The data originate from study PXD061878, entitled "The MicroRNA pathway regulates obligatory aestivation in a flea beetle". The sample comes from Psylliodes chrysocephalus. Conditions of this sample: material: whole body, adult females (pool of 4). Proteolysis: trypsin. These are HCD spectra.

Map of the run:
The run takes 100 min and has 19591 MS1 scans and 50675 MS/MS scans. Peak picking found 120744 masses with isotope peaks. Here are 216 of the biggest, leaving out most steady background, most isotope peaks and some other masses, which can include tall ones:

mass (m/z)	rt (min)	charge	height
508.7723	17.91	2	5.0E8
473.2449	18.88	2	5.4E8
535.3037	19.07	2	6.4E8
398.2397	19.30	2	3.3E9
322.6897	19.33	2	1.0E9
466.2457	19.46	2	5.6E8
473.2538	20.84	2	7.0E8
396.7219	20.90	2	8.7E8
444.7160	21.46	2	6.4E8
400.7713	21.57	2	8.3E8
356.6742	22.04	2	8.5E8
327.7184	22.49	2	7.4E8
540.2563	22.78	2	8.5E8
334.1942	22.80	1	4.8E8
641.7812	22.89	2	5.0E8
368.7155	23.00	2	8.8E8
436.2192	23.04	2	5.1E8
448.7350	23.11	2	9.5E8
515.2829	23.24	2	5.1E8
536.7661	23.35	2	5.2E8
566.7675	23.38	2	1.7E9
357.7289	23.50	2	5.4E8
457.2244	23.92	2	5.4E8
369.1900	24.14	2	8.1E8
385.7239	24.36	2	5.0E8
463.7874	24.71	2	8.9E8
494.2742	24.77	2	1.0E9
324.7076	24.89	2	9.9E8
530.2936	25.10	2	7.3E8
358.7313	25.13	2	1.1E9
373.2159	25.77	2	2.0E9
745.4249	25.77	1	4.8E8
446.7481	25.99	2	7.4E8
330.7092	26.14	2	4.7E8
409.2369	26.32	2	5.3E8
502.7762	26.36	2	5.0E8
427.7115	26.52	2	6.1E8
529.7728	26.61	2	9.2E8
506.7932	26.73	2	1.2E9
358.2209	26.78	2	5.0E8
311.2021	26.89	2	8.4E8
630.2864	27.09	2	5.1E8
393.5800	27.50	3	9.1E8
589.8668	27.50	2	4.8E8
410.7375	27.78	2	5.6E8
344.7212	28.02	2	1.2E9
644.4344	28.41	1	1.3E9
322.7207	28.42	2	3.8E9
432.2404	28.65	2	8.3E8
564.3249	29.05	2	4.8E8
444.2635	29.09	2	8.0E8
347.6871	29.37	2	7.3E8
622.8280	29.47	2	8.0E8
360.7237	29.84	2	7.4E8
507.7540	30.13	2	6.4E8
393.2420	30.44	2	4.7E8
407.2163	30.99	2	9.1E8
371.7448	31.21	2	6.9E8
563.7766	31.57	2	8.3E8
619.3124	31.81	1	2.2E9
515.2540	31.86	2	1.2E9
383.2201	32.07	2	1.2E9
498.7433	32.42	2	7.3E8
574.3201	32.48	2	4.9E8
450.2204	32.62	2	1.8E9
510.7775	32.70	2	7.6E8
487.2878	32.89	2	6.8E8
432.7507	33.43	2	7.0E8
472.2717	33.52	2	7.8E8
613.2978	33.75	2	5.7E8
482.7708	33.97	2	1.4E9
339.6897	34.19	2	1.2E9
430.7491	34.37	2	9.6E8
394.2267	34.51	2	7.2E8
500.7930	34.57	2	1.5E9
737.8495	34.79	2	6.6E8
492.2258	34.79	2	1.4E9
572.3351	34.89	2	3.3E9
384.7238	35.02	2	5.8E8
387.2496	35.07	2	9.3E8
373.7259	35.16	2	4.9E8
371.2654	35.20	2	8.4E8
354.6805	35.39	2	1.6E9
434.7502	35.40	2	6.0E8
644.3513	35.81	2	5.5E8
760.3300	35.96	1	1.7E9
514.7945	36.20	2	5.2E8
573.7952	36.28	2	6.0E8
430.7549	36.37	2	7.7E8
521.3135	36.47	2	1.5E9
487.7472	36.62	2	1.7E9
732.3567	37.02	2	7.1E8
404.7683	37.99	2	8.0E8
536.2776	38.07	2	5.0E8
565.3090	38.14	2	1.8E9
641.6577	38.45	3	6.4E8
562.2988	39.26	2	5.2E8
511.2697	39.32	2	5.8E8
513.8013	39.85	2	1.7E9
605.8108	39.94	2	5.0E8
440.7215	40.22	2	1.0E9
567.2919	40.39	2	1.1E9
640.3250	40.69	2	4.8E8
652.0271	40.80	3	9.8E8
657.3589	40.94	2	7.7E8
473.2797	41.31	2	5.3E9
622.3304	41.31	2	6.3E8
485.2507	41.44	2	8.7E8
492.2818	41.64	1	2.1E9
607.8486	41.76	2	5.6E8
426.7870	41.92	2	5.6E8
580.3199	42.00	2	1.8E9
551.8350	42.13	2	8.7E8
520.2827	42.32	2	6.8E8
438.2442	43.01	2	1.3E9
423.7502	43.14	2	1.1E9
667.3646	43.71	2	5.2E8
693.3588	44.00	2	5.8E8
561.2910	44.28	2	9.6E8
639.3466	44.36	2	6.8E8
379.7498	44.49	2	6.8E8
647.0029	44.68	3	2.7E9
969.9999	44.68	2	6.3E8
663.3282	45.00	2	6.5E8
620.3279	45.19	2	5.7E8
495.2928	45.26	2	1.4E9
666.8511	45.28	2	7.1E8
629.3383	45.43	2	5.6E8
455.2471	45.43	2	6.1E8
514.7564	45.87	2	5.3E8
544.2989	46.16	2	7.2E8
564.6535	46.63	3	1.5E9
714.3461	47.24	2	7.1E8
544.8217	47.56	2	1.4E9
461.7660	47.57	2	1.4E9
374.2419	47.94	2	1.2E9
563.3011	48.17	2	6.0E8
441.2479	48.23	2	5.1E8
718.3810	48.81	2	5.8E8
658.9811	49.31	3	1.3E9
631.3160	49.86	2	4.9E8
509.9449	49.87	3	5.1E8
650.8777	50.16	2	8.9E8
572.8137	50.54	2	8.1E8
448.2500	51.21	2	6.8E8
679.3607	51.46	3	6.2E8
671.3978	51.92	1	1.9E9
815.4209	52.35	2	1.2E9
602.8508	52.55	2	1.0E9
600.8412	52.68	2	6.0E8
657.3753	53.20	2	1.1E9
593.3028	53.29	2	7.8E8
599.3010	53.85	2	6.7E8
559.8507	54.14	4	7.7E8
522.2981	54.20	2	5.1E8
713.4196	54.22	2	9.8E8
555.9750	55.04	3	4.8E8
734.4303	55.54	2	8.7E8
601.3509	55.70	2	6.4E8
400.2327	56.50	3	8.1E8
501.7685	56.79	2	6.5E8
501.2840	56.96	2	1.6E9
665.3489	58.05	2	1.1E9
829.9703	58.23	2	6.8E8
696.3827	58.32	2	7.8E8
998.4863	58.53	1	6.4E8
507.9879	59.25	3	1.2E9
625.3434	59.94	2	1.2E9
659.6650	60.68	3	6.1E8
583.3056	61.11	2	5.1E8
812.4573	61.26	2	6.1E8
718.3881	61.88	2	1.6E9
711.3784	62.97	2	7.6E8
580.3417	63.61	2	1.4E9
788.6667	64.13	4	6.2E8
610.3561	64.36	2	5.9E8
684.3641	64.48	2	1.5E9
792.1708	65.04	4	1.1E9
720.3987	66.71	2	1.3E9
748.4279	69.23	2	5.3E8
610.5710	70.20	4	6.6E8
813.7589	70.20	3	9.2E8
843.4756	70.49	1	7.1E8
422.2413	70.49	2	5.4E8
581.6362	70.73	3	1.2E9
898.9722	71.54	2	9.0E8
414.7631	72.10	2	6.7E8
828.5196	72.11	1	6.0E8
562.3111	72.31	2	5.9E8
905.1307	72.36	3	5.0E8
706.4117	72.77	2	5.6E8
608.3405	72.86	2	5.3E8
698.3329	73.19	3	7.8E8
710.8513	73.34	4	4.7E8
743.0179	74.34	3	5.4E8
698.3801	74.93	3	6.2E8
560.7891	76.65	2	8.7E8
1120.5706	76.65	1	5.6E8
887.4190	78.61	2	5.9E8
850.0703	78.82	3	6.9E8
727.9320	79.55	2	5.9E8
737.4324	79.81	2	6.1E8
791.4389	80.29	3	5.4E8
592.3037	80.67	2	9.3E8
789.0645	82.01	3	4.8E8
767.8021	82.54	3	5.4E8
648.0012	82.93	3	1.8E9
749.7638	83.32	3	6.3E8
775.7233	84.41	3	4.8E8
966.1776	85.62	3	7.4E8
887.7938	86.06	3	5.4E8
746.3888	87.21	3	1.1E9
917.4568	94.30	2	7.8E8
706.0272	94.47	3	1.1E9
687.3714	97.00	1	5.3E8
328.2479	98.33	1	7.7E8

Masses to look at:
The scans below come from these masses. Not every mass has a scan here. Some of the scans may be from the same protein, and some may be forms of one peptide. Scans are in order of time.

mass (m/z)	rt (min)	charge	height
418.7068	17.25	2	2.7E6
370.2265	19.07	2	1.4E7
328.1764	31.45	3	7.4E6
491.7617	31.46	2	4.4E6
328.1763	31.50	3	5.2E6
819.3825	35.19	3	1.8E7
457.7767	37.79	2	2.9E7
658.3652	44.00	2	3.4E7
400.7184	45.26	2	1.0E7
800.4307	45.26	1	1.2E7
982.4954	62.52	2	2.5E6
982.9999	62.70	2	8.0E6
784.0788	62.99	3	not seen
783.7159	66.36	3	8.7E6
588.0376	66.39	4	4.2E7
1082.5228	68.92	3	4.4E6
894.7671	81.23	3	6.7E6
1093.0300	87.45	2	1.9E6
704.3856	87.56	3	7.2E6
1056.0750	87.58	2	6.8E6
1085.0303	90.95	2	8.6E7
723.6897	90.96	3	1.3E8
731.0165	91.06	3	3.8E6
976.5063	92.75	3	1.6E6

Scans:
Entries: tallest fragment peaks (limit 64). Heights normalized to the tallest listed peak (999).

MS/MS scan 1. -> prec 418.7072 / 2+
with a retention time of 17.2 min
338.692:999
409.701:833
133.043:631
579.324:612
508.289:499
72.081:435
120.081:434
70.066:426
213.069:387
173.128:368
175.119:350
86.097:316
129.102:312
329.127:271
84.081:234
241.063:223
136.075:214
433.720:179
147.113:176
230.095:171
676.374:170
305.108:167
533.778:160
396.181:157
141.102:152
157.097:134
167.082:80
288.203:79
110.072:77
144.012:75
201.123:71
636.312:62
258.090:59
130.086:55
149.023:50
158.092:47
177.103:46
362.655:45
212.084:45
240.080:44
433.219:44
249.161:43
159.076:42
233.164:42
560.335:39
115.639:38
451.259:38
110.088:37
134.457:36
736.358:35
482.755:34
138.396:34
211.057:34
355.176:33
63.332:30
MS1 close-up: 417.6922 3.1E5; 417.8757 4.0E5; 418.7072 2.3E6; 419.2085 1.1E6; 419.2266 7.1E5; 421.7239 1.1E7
Peaks accounted for: 175.119 = y1 | 288.203 = y2 | 508.289 = y4 | 579.324 = y5 | 676.374 = y6 | 338.692 = y6++ | 258.090 = b2 | 329.127 = b3 | 158.092 = y1-NH3 | 240.080 = b2-H2O | 133.043 = a1 | 230.095 = a2 | 409.701 = parent-H2O++ | 70.066 = imm P | 86.097 = imm L/I | 136.075 = imm Y
Peptide matches: {"C[+57.0215]PAGYIR": "firm"}
Source protein: SHSP domain-containing protein (PSYICH_LOCUS12577, A0A9P0D5B1)

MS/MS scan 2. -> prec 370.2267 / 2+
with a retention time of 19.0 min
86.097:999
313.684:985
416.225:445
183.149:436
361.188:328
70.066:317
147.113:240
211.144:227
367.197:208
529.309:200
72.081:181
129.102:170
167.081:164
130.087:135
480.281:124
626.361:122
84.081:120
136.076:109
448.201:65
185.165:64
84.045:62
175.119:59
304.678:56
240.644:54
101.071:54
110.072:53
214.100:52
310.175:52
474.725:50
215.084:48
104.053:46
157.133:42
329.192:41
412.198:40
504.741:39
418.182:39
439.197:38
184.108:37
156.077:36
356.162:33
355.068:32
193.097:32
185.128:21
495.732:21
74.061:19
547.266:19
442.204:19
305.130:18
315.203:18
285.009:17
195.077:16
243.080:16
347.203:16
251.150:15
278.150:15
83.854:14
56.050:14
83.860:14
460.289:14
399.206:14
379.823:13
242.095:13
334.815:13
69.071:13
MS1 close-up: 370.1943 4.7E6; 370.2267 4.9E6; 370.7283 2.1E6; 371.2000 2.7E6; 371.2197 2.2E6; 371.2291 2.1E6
Peaks accounted for: 175.119 = y1 | 416.225 = y4 | 529.309 = y5 | 626.361 = y6 | 313.684 = y6++ | 211.144 = b2 | 304.678 = y6-H2O++ | 460.289 = b5-H2O | 183.149 = a2 | 70.066 = imm P | 86.097 = imm L/I
Peptide matches: {"LPLPGSR": "speculative"}
Source protein: CAP-Gly domain-containing protein (PSYICH_LOCUS7234, A0A9P0GB11), if the peptide is right

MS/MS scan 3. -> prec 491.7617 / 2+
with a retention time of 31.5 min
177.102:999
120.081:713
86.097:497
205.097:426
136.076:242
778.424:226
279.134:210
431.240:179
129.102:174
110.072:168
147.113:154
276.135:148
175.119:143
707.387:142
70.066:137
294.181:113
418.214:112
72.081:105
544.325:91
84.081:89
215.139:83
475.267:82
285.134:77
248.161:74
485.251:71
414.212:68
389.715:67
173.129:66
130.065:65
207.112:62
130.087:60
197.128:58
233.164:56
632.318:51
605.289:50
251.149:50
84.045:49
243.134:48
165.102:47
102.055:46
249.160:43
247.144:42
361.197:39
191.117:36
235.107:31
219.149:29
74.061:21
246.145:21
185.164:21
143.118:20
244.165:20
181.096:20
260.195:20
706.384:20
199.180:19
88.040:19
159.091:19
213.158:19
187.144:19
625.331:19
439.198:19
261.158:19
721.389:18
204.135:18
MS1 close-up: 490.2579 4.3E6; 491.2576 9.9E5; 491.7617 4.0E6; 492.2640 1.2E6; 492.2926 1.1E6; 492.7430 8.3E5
Peaks accounted for: 147.113 = y1 | 294.181 = y2 | 431.240 = y3 | 544.325 = y4 | 707.387 = y5 | 778.424 = y6 | 389.715 = y6++ | 205.097 = b2 | 276.135 = b3 | 439.198 = b4 | 129.102 = y1-H2O | 130.087 = y1-NH3 | 414.212 = y3-NH3 | 177.102 = a2 | 207.112 = internal AY-CO | 235.107 = internal AY | 251.149 = internal IH | 285.134 = internal HF | 485.251 = internal AYIH | 84.081 = imm K-NH3 | 86.097 = imm L/I | 110.072 = imm H | 120.081 = imm F | 136.076 = imm Y
Peptide matches: {"GFAYIHFK": "firm"}
Source protein: Eukaryotic translation initiation factor 3 subunit G (PSYICH_LOCUS1038, A0A9P0G4K3)

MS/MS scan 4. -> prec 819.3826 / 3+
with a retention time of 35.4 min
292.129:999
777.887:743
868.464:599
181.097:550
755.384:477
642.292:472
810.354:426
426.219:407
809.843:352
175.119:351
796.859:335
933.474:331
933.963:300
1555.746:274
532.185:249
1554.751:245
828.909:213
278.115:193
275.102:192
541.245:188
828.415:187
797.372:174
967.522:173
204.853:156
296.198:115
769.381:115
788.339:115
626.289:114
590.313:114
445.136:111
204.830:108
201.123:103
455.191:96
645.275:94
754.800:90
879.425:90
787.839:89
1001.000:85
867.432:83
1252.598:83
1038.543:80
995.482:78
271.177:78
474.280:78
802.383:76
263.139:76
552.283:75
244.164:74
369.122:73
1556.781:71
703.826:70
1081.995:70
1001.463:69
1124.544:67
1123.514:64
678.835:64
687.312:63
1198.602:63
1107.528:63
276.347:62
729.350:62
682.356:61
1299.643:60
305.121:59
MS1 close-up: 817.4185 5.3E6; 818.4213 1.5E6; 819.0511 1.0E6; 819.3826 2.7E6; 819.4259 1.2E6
Peaks accounted for: 175.119 = y1 | 426.219 = y3 | 541.245 = y4 | 642.292 = y5 | 755.384 = y6 | 868.464 = y7 | 967.522 = y8 | 1198.602 = y10 | 1299.643 = y11 | 678.835 = y12++ | 729.350 = y13++ | 1554.751 = y14 | 777.887 = y14++ | 828.415 = y15++ | 1081.995 = y19++ | 292.129 = b2 | 455.191 = b3 | 769.381 = y14-NH3++ | 275.102 = b2-NH3 | 278.115 = internal YN | 1555.746 = y14 iso1
Peptide matches: {"YQYNETTPTGTC[+57.0215]AVLITDHNR isolated at M+2": "good", "YQYN[+0.9840]ETTPTGTC[+57.0215]AVLITDHNR isolated at M+1": "speculative"}
Source protein: Adenosine kinase (PSYICH_LOCUS13323, A0A9P0GJP3)

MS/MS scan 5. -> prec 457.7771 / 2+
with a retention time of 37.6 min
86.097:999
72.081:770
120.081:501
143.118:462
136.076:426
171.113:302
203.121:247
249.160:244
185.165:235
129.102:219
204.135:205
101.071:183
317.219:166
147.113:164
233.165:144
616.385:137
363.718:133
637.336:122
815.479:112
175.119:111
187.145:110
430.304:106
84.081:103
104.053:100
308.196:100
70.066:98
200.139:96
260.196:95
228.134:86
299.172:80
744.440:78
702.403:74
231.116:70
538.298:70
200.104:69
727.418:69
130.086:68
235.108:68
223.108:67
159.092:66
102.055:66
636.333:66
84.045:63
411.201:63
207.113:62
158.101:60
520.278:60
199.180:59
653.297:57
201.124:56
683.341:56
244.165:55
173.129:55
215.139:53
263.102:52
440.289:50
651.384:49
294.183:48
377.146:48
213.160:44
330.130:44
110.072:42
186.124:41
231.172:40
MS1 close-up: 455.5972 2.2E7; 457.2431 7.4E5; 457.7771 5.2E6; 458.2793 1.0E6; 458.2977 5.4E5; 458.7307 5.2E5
Peaks accounted for: 147.113 = y1 | 204.135 = y2 | 317.219 = y3 | 430.304 = y4 | 616.385 = y5 | 744.440 = y6 | 815.479 = y7 | 171.113 = b2 | 299.172 = b3 | 129.102 = y1-H2O | 130.086 = y1-NH3 | 186.124 = y2-H2O | 727.418 = y6-NH3 | 143.118 = a2 | 200.104 = internal AQ | 72.081 = imm V | 84.045 = imm Q-NH3 | 84.081 = imm K-NH3 | 86.097 = imm L/I | 101.071 = imm Q | 159.092 = imm W
Peptide matches: {"VAQWLLGK": "firm"}
Source protein: Adenosine kinase (PSYICH_LOCUS13323, A0A9P0GJP3)

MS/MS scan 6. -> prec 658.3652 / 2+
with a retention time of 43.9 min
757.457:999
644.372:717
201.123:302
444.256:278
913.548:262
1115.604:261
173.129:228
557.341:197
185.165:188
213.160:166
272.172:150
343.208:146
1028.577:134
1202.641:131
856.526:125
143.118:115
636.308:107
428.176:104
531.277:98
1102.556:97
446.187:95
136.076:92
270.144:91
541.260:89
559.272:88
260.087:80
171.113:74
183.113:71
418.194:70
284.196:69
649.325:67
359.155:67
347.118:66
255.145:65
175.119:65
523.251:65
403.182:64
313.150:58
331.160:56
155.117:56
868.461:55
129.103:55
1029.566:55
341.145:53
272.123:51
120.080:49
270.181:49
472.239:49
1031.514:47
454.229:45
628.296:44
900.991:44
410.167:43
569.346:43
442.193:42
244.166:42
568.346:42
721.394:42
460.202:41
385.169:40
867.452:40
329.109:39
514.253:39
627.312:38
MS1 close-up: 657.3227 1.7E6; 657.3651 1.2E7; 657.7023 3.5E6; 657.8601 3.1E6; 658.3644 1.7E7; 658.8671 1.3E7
Peaks accounted for: 175.119 = y1 | 272.172 = y2 | 343.208 = y3 | 444.256 = y4 | 557.341 = y5 | 644.372 = y6 | 757.457 = y7 | 856.526 = y8 | 913.548 = y9 | 1028.577 = y10 | 1115.604 = y11 | 1202.641 = y12 | 201.123 = b2 | 403.182 = b4 | 460.202 = b5 | 559.272 = b6 | 255.145 = y2-NH3 | 183.113 = b2-H2O | 270.144 = b3-H2O | 385.169 = b4-H2O | 442.193 = b5-H2O | 541.260 = b6-H2O | 173.129 = a2 | 531.277 = a6 | 185.165 = internal VL-CO | 213.160 = internal VL | 260.087 = internal SDG | 270.181 = internal GVL | 272.123 = internal DGV | 347.118 = internal SSDG | 359.155 = internal SDGV
Peptide matches: {"LSSDGVLSITAPR": "firm"}
Source protein: SHSP domain-containing protein (PSYICH_LOCUS12577, A0A9P0D5B1)

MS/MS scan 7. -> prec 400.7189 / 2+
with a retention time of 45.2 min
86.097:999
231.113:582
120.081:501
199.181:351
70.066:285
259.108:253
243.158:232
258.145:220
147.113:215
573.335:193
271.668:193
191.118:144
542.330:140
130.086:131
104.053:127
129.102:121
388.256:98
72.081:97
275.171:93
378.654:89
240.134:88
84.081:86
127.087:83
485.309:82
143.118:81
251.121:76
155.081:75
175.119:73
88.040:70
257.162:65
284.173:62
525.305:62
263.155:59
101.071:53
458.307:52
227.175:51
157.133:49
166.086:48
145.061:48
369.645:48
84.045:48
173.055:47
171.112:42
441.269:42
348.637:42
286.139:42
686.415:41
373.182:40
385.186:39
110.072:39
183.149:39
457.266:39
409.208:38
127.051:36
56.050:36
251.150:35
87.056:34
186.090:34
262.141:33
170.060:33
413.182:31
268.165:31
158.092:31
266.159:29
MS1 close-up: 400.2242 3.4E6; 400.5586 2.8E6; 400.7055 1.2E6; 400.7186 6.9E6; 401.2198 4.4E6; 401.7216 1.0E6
Peaks accounted for: 147.113 = y1 | 275.171 = y2 | 388.256 = y3 | 485.309 = y4 | 243.158 = y4++ | 542.330 = y5 | 271.668 = y5++ | 259.108 = b2 | 413.182 = b4 | 129.102 = y1-H2O | 130.086 = y1-NH3 | 257.162 = y2-H2O | 258.145 = y2-NH3 | 525.305 = y5-NH3 | 263.155 = y5-NH3++ | 84.045 = a1 | 231.113 = a2 | 385.186 = a4 | 127.087 = internal GP-CO | 155.081 = internal GP | 268.165 = internal GPL | 70.066 = imm P | 84.081 = imm K-NH3 | 86.097 = imm L/I | 101.071 = imm Q | 120.081 = imm F
Peptide matches: {"[-17.0265]-QFGPLQK": "firm"}
Source protein: Eukaryotic translation initiation factor 3 subunit G (PSYICH_LOCUS1038, A0A9P0G4K3)

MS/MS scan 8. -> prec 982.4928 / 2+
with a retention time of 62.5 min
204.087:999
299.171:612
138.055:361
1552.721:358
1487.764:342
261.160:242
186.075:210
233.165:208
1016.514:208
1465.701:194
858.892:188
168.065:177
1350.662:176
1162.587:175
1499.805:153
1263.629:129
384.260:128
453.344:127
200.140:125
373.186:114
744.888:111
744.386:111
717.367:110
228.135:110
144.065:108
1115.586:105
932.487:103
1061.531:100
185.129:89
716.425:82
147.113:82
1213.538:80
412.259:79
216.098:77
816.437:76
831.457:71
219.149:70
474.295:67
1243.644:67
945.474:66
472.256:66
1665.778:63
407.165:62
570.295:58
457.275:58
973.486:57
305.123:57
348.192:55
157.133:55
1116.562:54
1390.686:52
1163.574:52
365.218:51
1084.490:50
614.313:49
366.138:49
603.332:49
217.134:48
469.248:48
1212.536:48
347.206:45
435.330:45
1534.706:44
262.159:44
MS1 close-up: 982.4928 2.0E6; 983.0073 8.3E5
Peaks accounted for: 147.113 = y1 | 474.295 = y4 | 603.332 = y5 | 716.425 = y6 | 831.457 = y7 | 932.487 = y8 | 1061.531 = y9 | 1162.587 = y10 | 1263.629 = y11 | 1350.662 = y12 | 1465.701 = y13 | 1552.721 = y14 | 1665.778 = y15 | 185.129 = b2 | 299.171 = b3 | 412.259 = b4 | 614.313 = b6 | 1534.706 = y14-H2O | 157.133 = a2 | 384.260 = a4 | 973.486 = parent-H2O++
Peptide matches: {"IANLSDSTTETDLEDLVK": "firm"}
Source protein: Eukaryotic translation initiation factor 3 subunit G (PSYICH_LOCUS1038, A0A9P0G4K3)

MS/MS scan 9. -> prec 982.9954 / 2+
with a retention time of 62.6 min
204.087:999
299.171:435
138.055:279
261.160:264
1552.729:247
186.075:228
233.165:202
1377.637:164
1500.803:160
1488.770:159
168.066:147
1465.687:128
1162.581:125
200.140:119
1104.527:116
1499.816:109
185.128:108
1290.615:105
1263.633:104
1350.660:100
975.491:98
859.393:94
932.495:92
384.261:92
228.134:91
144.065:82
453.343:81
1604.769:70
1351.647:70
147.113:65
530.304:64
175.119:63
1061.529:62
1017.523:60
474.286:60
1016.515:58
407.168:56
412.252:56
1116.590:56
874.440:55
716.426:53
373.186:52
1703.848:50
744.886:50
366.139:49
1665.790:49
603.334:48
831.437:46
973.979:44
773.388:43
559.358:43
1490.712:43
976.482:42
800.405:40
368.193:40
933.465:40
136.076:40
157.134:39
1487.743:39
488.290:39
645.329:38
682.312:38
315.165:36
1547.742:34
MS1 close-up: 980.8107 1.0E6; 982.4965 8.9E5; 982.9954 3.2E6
Peaks accounted for: 147.113 = y1 | 474.286 = y4 | 603.334 = y5 | 716.426 = y6 | 831.437 = y7 | 932.495 = y8 | 1061.529 = y9 | 1162.581 = y10 | 1263.633 = y11 | 1350.660 = y12 | 1465.687 = y13 | 1552.729 = y14 | 1665.790 = y15 | 185.128 = b2 | 299.171 = b3 | 412.252 = b4 | 157.134 = a2 | 384.261 = a4 | 973.979 = parent-NH3++ | 315.165 = internal NLS
Peptide matches: {"IANLSDSTTETDLEDLVK isolated at M+1": "firm"}
Source protein: Eukaryotic translation initiation factor 3 subunit G (PSYICH_LOCUS1038, A0A9P0G4K3)

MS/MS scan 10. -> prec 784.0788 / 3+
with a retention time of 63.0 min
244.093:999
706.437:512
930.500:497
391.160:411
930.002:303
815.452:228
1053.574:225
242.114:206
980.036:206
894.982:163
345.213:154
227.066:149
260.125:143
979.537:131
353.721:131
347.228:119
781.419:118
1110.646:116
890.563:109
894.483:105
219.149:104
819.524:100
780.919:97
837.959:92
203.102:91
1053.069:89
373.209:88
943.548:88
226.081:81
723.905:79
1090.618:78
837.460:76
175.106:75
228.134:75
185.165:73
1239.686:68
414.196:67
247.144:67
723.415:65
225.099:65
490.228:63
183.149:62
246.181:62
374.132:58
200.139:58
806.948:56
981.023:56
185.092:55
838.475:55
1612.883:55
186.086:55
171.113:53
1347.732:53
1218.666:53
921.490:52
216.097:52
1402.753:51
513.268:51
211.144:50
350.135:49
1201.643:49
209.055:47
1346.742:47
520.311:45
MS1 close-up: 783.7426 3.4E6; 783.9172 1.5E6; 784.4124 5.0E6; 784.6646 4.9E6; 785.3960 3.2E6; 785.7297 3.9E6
Peaks accounted for: 246.181 = y2 | 347.228 = y3 | 815.452 = y7 | 943.548 = y8 | 1090.618 = y9 | 1218.666 = y10 | 1346.742 = y11 | 780.919 = y13++ | 837.460 = y14++ | 894.483 = y15++ | 930.002 = y16++ | 979.537 = y17++ | 1053.069 = y18++ | 244.093 = b2 | 391.160 = b3 | 490.228 = b4 | 1201.643 = y10-NH3 | 921.490 = y16-NH3++ | 226.081 = b2-H2O | 227.066 = b2-NH3 | 374.132 = b3-NH3 | 216.097 = a2 | 171.113 = internal VA | 186.086 = internal AN | 200.139 = internal NL-CO | 219.149 = internal FV-CO | 228.134 = internal NL | 247.144 = internal FV | 414.196 = internal ANLD | 781.419 = y13++ iso1 | 837.959 = y14++ iso1 | 894.982 = y15++ iso1 | 930.500 = y16++ iso1 | 980.036 = y17++ iso1 | 1053.574 = y18++ iso1
Peptide matches: {"DQFVANLDVQQFKPEEITVK isolated at M+2": "firm"}
Source protein: SHSP domain-containing protein (PSYICH_LOCUS12577, A0A9P0D5B1)

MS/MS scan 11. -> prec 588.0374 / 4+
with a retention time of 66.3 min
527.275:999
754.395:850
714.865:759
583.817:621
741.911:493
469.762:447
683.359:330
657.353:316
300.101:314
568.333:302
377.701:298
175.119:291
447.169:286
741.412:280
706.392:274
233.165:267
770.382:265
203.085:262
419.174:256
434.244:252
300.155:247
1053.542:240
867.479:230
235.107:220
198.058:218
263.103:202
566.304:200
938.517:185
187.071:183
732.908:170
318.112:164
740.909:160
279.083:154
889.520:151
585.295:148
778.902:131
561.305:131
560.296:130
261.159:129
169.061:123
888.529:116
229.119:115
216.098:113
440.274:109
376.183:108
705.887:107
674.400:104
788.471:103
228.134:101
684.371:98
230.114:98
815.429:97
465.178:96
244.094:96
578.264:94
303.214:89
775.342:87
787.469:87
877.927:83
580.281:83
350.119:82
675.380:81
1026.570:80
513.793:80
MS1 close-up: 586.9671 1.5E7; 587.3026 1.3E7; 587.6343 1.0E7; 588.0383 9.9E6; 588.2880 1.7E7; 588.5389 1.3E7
Peaks accounted for: 175.119 = y1 | 303.214 = y2 | 683.359 = y5 | 754.395 = y6 | 377.701 = y6++ | 867.479 = y7 | 434.244 = y7++ | 938.517 = y8 | 469.762 = y8++ | 1053.542 = y9 | 527.275 = y9++ | 583.817 = y10++ | 657.353 = y11++ | 714.865 = y12++ | 778.902 = y13++ | 187.071 = b2 | 318.112 = b3 | 465.178 = b4 | 578.264 = b5 | 770.382 = y13-NH3++ | 877.927 = y15-NH3++ | 169.061 = b2-H2O | 300.101 = b3-H2O | 447.169 = b4-H2O | 775.342 = b7-H2O | 244.094 = internal QD
Peptide matches: {"EGMFLNTQDFLDAIADQLKR with an aluminium ion in place of three protons (+23.958 Da); the site is not settled": "good"}
Source protein: Isocitrate dehydrogenase [NADP] (PSYICH_LOCUS5210, A0A9P0CM69)

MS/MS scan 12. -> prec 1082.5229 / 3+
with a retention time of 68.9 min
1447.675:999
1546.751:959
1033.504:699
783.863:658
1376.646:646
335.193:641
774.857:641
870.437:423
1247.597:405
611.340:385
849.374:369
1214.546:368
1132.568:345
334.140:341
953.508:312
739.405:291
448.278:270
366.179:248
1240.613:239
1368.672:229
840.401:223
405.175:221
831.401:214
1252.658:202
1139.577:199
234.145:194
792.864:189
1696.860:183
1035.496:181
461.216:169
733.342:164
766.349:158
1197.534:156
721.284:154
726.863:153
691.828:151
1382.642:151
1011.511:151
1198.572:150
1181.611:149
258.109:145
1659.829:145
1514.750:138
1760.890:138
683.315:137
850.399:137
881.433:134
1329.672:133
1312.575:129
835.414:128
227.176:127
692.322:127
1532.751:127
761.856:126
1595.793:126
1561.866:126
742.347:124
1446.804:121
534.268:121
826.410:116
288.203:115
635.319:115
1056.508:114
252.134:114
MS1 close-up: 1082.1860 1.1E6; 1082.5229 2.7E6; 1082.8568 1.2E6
Peaks accounted for: 234.145 = y2 | 335.193 = y3 | 448.278 = y4 | 611.340 = y5 | 739.405 = y6 | 870.437 = y7 | 1033.504 = y8 | 1132.568 = y9 | 1247.597 = y10 | 1376.646 = y11 | 1447.675 = y12 | 1546.751 = y13 | 1659.829 = y14 | 1760.890 = y15 | 334.140 = b3 | 405.175 = b4 | 721.284 = b7 | 849.374 = b8 | 1214.546 = b12 | 1382.642 = b14 | 691.828 = b14++ | 742.347 = b15++ | 792.864 = b16++ | 1056.508 = b21++ | 1197.534 = b12-NH3 | 683.315 = b14-NH3++ | 733.342 = b15-H2O++ | 783.863 = b16-H2O++ | 840.401 = b17-H2O++ | 252.134 = internal PGP | 258.109 = internal GEA | 366.179 = internal PGPN | 534.268 = internal PGPNPA
Peptide matches: {"FGEASNDKPGPNPATTIVAEDVYMQYITSK isolated at M+2": "firm"}
Source protein: Eukaryotic translation initiation factor 3 subunit G (PSYICH_LOCUS1038, A0A9P0G4K3)

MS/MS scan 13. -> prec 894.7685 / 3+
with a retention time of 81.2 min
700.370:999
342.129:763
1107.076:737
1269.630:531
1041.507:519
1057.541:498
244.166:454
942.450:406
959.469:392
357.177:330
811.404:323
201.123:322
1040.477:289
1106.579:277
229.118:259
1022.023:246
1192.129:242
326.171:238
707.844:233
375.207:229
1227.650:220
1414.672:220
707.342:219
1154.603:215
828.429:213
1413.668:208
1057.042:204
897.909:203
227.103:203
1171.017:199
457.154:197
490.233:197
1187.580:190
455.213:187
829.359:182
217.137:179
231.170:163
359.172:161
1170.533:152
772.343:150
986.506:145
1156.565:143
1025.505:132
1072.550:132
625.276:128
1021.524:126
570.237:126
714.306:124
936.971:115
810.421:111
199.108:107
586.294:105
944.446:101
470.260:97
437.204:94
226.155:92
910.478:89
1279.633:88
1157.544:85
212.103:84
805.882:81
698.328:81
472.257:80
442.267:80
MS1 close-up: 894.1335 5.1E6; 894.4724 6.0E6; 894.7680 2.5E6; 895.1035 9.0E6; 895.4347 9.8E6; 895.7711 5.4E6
Peaks accounted for: 244.166 = y2 | 375.207 = y3 | 490.233 = y4 | 700.370 = y6 | 828.429 = y7 | 959.469 = y8 | 1072.550 = y9 | 1187.580 = y10 | 1413.668 = y12 | 707.342 = y12++ | 625.276 = b5 | 772.343 = b6 | 829.359 = b7 | 942.450 = b8 | 1154.603 = b10 | 1269.630 = b11 | 805.882 = b14++ | 226.155 = y2-H2O | 586.294 = y5-NH3 | 810.421 = y7-H2O | 811.404 = y7-NH3 | 217.137 = a2 | 199.108 = internal PE-CO | 201.123 = internal LD-CO | 227.103 = internal PE | 229.118 = internal LD | 326.171 = internal LDP | 342.129 = internal DPE | 455.213 = internal LDPE | 457.154 = internal DPED | 707.844 = y12++ iso1 | 1414.672 = y12 iso1
Peptide matches: {"IMDQHFGLVLDPEDLMQPIDMPK": "firm"}
Source protein: SHSP domain-containing protein (PSYICH_LOCUS12577, A0A9P0D5B1)

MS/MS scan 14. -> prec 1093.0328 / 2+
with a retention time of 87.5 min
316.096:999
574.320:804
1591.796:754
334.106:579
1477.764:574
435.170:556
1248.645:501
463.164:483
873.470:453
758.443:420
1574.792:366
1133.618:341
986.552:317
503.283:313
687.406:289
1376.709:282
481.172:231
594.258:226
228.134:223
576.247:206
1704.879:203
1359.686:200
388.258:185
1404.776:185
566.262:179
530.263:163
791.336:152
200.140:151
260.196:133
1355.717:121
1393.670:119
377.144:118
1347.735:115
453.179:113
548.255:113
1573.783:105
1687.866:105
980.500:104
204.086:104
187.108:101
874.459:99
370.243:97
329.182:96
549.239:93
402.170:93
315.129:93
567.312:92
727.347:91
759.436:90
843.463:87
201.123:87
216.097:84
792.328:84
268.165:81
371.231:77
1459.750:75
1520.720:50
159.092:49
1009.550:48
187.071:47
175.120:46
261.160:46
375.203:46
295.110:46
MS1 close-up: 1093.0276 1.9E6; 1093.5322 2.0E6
Peaks accounted for: 260.196 = y2 | 388.258 = y3 | 503.283 = y4 | 574.320 = y5 | 687.406 = y6 | 758.443 = y7 | 873.470 = y8 | 986.552 = y9 | 1133.618 = y10 | 567.312 = y10++ | 1248.645 = y11 | 1376.709 = y12 | 1477.764 = y13 | 1591.796 = y14 | 1704.879 = y15 | 187.071 = b2 | 334.106 = b3 | 481.172 = b4 | 594.258 = b5 | 370.243 = y3-H2O | 371.231 = y3-NH3 | 1359.686 = y12-NH3 | 1459.750 = y13-H2O | 1573.783 = y14-H2O | 1687.866 = y15-NH3 | 316.096 = b3-H2O | 463.164 = b4-H2O | 530.263 = b5-CH4SO | 576.247 = b5-H2O | 791.336 = b7-H2O | 792.328 = b7-NH3 | 453.179 = a4 | 566.262 = a5 | 200.140 = internal LN-CO | 216.097 = internal NT | 228.134 = internal LN | 261.160 = internal FL | 295.110 = internal M[+15.9949]F | 315.129 = internal ADQ | 329.182 = internal LNT | 375.203 = internal FLN
Peptide matches: {"EGM[+15.9949]FLNTQDFLDAIADQLK": "firm"}
Source protein: Isocitrate dehydrogenase [NADP] (PSYICH_LOCUS5210, A0A9P0CM69)

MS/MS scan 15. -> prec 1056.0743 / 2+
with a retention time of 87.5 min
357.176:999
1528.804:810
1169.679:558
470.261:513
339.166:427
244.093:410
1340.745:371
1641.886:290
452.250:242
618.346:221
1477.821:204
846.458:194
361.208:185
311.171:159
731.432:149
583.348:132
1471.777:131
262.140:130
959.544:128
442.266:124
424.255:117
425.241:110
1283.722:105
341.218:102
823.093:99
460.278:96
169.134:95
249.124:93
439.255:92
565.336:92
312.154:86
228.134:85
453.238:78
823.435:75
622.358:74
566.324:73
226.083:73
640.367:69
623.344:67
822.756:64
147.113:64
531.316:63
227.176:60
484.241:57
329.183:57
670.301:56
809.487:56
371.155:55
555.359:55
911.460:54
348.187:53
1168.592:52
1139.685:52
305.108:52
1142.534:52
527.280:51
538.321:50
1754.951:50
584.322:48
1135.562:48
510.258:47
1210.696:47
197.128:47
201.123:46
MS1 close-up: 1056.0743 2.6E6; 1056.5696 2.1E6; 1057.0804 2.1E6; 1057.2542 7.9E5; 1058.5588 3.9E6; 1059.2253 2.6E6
Peaks accounted for: 147.113 = y1 | 262.140 = y2 | 361.208 = y3 | 460.278 = y4 | 531.316 = y5 | 618.346 = y6 | 731.432 = y7 | 846.458 = y8 | 959.544 = y9 | 1169.679 = y11 | 1283.722 = y12 | 1340.745 = y13 | 1471.777 = y14 | 1528.804 = y15 | 1641.886 = y16 | 244.093 = b2 | 357.176 = b3 | 470.261 = b4 | 583.348 = b5 | 640.367 = b6 | 442.266 = y4-H2O | 226.083 = b2-H2O | 339.166 = b3-H2O | 452.250 = b4-H2O | 453.238 = b4-NH3 | 565.336 = b5-H2O | 566.324 = b5-NH3 | 622.358 = b6-H2O | 623.344 = b6-NH3 | 329.183 = a3 | 201.123 = internal IS | 227.176 = internal LL | 228.134 = internal NL | 341.218 = internal NLL | 439.255 = internal PLLD
Peptide matches: {"ENLLIGMGNPLLDISAVVDK": "firm"}
Source protein: Adenosine kinase (PSYICH_LOCUS13323, A0A9P0GJP3)

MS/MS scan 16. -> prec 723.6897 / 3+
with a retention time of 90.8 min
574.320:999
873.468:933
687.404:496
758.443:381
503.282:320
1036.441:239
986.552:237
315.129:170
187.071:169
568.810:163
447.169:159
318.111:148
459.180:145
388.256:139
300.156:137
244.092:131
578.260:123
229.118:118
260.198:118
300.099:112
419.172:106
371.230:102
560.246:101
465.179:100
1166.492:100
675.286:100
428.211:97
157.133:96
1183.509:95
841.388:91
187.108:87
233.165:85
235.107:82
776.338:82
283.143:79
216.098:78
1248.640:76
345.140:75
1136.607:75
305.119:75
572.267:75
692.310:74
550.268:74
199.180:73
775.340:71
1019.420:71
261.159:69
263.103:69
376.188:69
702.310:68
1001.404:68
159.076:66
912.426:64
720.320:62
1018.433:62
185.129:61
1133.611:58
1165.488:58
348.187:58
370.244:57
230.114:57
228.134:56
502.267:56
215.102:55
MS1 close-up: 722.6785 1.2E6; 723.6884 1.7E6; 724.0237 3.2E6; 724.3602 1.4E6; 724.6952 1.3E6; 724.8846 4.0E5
Compared with scan 14, the neutral mass is about 16.00 Da lighter. Shared peaks include that scan's y4, y5, y6, y7, y8, y9, y10 and y11. Shifted by that mass: that scan's b3 to 318.111, b4 to 465.179, b5 to 578.260.
Peaks accounted for: 260.198 = y2 | 388.256 = y3 | 503.282 = y4 | 574.320 = y5 | 687.404 = y6 | 758.443 = y7 | 873.468 = y8 | 986.552 = y9 | 1133.611 = y10 | 1248.640 = y11 | 187.071 = b2 | 318.111 = b3 | 465.179 = b4 | 578.260 = b5 | 692.310 = b6 | 1036.441 = b9 | 1183.509 = b10 | 370.244 = y3-H2O | 371.230 = y3-NH3 | 300.099 = b3-H2O | 447.169 = b4-H2O | 560.246 = b5-H2O | 675.286 = b6-NH3 | 775.340 = b7-H2O | 776.338 = b7-NH3 | 1018.433 = b9-H2O | 1019.420 = b9-NH3 | 1165.488 = b10-H2O | 1166.492 = b10-NH3 | 159.076 = a2 | 550.268 = a5 | 157.133 = internal AI-CO | 185.129 = internal AI | 216.098 = internal NT | 228.134 = internal LN | 229.118 = internal LD | 230.114 = internal TQ | 233.165 = internal FL-CO | 235.107 = internal DF-CO | 244.092 = internal QD | 261.159 = internal FL | 263.103 = internal DF | 300.156 = internal LDA | 315.129 = internal ADQ | 345.140 = internal TQD | 376.188 = internal DFL | 428.211 = internal IADQ | 459.180 = internal NTQD
Peptide matches: {"EGMFLNTQDFLDAIADQLK": "firm"}
Source protein: Isocitrate dehydrogenase [NADP] (PSYICH_LOCUS5210, A0A9P0CM69)

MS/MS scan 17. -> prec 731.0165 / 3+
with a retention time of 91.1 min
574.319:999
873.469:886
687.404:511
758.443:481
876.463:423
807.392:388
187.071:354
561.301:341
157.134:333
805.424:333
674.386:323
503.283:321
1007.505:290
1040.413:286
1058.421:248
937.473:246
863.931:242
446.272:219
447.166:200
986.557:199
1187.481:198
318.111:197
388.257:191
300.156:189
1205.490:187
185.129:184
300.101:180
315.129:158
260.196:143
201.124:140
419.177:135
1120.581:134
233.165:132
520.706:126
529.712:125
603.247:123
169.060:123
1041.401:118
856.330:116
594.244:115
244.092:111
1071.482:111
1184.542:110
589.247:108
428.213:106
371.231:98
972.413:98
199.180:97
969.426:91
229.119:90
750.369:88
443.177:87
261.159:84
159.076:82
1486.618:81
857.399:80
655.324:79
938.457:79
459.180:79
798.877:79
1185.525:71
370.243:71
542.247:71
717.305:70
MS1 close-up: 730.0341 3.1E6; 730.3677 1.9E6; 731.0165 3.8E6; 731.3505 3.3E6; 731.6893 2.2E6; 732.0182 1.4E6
Compared with scan 16, this peptide measures about 21.98 Da heavier. The peaks in common include that scan's y2, y3, y4, y5, y6, y7, y8 and y9. Moved by the same mass: that scan's b9 to 1058.421, b10 to 1205.490.
Peaks accounted for: 260.196 = y2 | 388.257 = y3 | 503.283 = y4 | 574.319 = y5 | 687.404 = y6 | 758.443 = y7 | 873.469 = y8 | 986.557 = y9 | 750.369 = y13++ | 807.392 = y14++ | 863.931 = y15++ | 937.473 = y16++ | 187.071 = b2 | 318.111 = b3 | 1058.421 = b9 | 1205.490 = b10 | 370.243 = y3-H2O | 371.231 = y3-NH3 | 798.877 = y14-NH3++ | 169.060 = b2-H2O | 300.101 = b3-H2O | 447.166 = b4-H2O | 1040.413 = b9-H2O | 1041.401 = b9-NH3 | 1187.481 = b10-H2O | 1486.618 = b13-H2O | 159.076 = a2 | 157.134 = internal AI-CO | 185.129 = internal AI | 201.124 = internal LD-CO | 229.119 = internal LD | 233.165 = internal FL-CO | 244.092 = internal DQ | 261.159 = internal FL | 300.156 = internal LDA | 315.129 = internal ADQ | 428.213 = internal IADQ
Peptide matches: {"EGMFLNTQDFLDAIADQLK and a sodium ion in place of a proton (+21.982 Da), position not fixed by the fragments": "good"}
Source protein: Isocitrate dehydrogenase [NADP] (PSYICH_LOCUS5210, A0A9P0CM69)

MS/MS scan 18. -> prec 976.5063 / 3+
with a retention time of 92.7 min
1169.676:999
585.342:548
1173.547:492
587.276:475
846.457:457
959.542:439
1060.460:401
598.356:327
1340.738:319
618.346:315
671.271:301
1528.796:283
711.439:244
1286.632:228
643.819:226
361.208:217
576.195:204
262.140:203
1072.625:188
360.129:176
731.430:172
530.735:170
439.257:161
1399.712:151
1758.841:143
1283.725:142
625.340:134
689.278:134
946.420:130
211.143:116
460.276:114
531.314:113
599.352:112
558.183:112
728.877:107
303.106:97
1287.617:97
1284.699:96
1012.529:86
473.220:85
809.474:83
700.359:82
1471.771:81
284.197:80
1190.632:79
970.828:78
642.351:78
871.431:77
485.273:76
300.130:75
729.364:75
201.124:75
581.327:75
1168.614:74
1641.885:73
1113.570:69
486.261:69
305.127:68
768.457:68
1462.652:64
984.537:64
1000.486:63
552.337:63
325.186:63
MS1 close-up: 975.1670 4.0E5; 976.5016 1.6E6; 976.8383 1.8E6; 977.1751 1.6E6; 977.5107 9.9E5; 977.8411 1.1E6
Relative to scan 15, this peptide measures about 816.36 Da heavier. Shared peaks include that scan's y8, y9, y11, y12, y13, y14, y15 and y16. Moved by the same mass: scan 15's b2 to 1060.460 (b9 here), b3 to 1173.547 (b10 here), b4 to 1286.632 (b11 here), b5 to 1399.712 (b12 here).
Peaks accounted for: 262.140 = y2 | 361.208 = y3 | 460.276 = y4 | 531.314 = y5 | 618.346 = y6 | 731.430 = y7 | 846.457 = y8 | 959.542 = y9 | 1072.625 = y10 | 1169.676 = y11 | 585.342 = y11++ | 1283.725 = y12 | 1340.738 = y13 | 1471.771 = y14 | 1528.796 = y15 | 1641.885 = y16 | 1284.699 = y24++ | 576.195 = b5 | 689.278 = b6 | 946.420 = b8 | 1060.460 = b9 | 530.735 = b9++ | 1173.547 = b10 | 587.276 = b10++ | 1286.632 = b11 | 643.819 = b11++ | 1399.712 = b12 | 700.359 = b12++ | 728.877 = b13++ | 1758.841 = b16 | 558.183 = b5-H2O | 671.271 = b6-H2O | 970.828 = parent-NH3+++ | 201.124 = internal IS | 211.143 = internal PL | 284.197 = internal LIG | 325.186 = internal NPL | 439.257 = internal PLLD | 485.273 = internal IKEN | 552.337 = internal PLLDI
Peptide matches: {"[+42.0106]-MEGDTIKENLLIGMGNPLLDISAVVDK": "firm"}
Source protein: Adenosine kinase (PSYICH_LOCUS13323, A0A9P0GJP3)

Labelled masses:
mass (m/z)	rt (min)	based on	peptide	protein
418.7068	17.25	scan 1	C[+57.0215]PAGYIR	SHSP domain-containing protein (A0A9P0D5B1)
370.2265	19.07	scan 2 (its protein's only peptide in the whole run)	LPLPGSR (only a guess)	CAP-Gly domain-containing protein (A0A9P0GB11), if the peptide is right (rests on one peptide)
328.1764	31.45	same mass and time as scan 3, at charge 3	GFAYIHFK	Eukaryotic translation initiation factor 3 subunit G (A0A9P0G4K3)
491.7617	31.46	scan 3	GFAYIHFK	Eukaryotic translation initiation factor 3 subunit G (A0A9P0G4K3)
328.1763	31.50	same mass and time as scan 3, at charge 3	GFAYIHFK	Eukaryotic translation initiation factor 3 subunit G (A0A9P0G4K3)
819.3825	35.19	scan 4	YQYNETTPTGTC[+57.0215]AVLITDHNR isolated at M+2	Adenosine kinase (A0A9P0GJP3)
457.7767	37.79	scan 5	VAQWLLGK	Adenosine kinase (A0A9P0GJP3)
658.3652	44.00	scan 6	LSSDGVLSITAPR	SHSP domain-containing protein (A0A9P0D5B1)
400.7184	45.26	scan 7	[-17.0265]-QFGPLQK	Eukaryotic translation initiation factor 3 subunit G (A0A9P0G4K3)
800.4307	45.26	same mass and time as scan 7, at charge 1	[-17.0265]-QFGPLQK	Eukaryotic translation initiation factor 3 subunit G (A0A9P0G4K3)
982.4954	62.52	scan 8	IANLSDSTTETDLEDLVK	Eukaryotic translation initiation factor 3 subunit G (A0A9P0G4K3)
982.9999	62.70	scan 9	IANLSDSTTETDLEDLVK isolated at M+1	Eukaryotic translation initiation factor 3 subunit G (A0A9P0G4K3)
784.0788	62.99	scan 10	DQFVANLDVQQFKPEEITVK isolated at M+2	SHSP domain-containing protein (A0A9P0D5B1)
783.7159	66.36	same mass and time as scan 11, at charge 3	EGMFLNTQDFLDAIADQLKR and an aluminium ion in place of three protons (+23.958 Da), position not fixed by the fragments	Isocitrate dehydrogenase [NADP] (A0A9P0CM69)
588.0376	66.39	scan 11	EGMFLNTQDFLDAIADQLKR plus an aluminium ion in place of three protons (+23.958 Da), site not determined	Isocitrate dehydrogenase [NADP] (A0A9P0CM69)
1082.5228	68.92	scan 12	FGEASNDKPGPNPATTIVAEDVYMQYITSK isolated at M+2	Eukaryotic translation initiation factor 3 subunit G (A0A9P0G4K3)
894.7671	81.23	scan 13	IMDQHFGLVLDPEDLMQPIDMPK	SHSP domain-containing protein (A0A9P0D5B1)
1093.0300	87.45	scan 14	EGM[+15.9949]FLNTQDFLDAIADQLK	Isocitrate dehydrogenase [NADP] (A0A9P0CM69)
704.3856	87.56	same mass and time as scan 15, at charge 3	ENLLIGMGNPLLDISAVVDK	Adenosine kinase (A0A9P0GJP3)
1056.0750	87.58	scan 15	ENLLIGMGNPLLDISAVVDK	Adenosine kinase (A0A9P0GJP3)
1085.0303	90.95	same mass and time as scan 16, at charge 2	EGMFLNTQDFLDAIADQLK	Isocitrate dehydrogenase [NADP] (A0A9P0CM69)
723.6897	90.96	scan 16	EGMFLNTQDFLDAIADQLK	Isocitrate dehydrogenase [NADP] (A0A9P0CM69)
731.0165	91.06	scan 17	EGMFLNTQDFLDAIADQLK with a sodium ion in place of a proton (+21.982 Da); the site is not settled	Isocitrate dehydrogenase [NADP] (A0A9P0CM69)
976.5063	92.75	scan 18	[+42.0106]-MEGDTIKENLLIGMGNPLLDISAVVDK	Adenosine kinase (A0A9P0GJP3)

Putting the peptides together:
- Scans 1, 6, 10 and 13: 4 peptides of SHSP domain-containing protein (PSYICH_LOCUS12577, A0A9P0D5B1). These scans cover residues 24-46, 51-57, 77-96 and 142-154 of its 185 residues.
- Scans 3, 7, 8, 9 and 12: 4 peptides of Eukaryotic translation initiation factor 3 subunit G (PSYICH_LOCUS1038, A0A9P0G4K3). These scans cover residues 74-103, 206-230 and 244-251 of its 286 residues.
- Scans 4, 5, 15 and 18: 4 peptides of Adenosine kinase (PSYICH_LOCUS13323, A0A9P0GJP3). These scans cover residues 1-27, 74-81 and 113-133 of its 346 residues.
- Scans 11, 14, 16 and 17: 2 peptides of Isocitrate dehydrogenase [NADP] (PSYICH_LOCUS5210, A0A9P0CM69). These scans cover residues 420-439 of its 441 residues.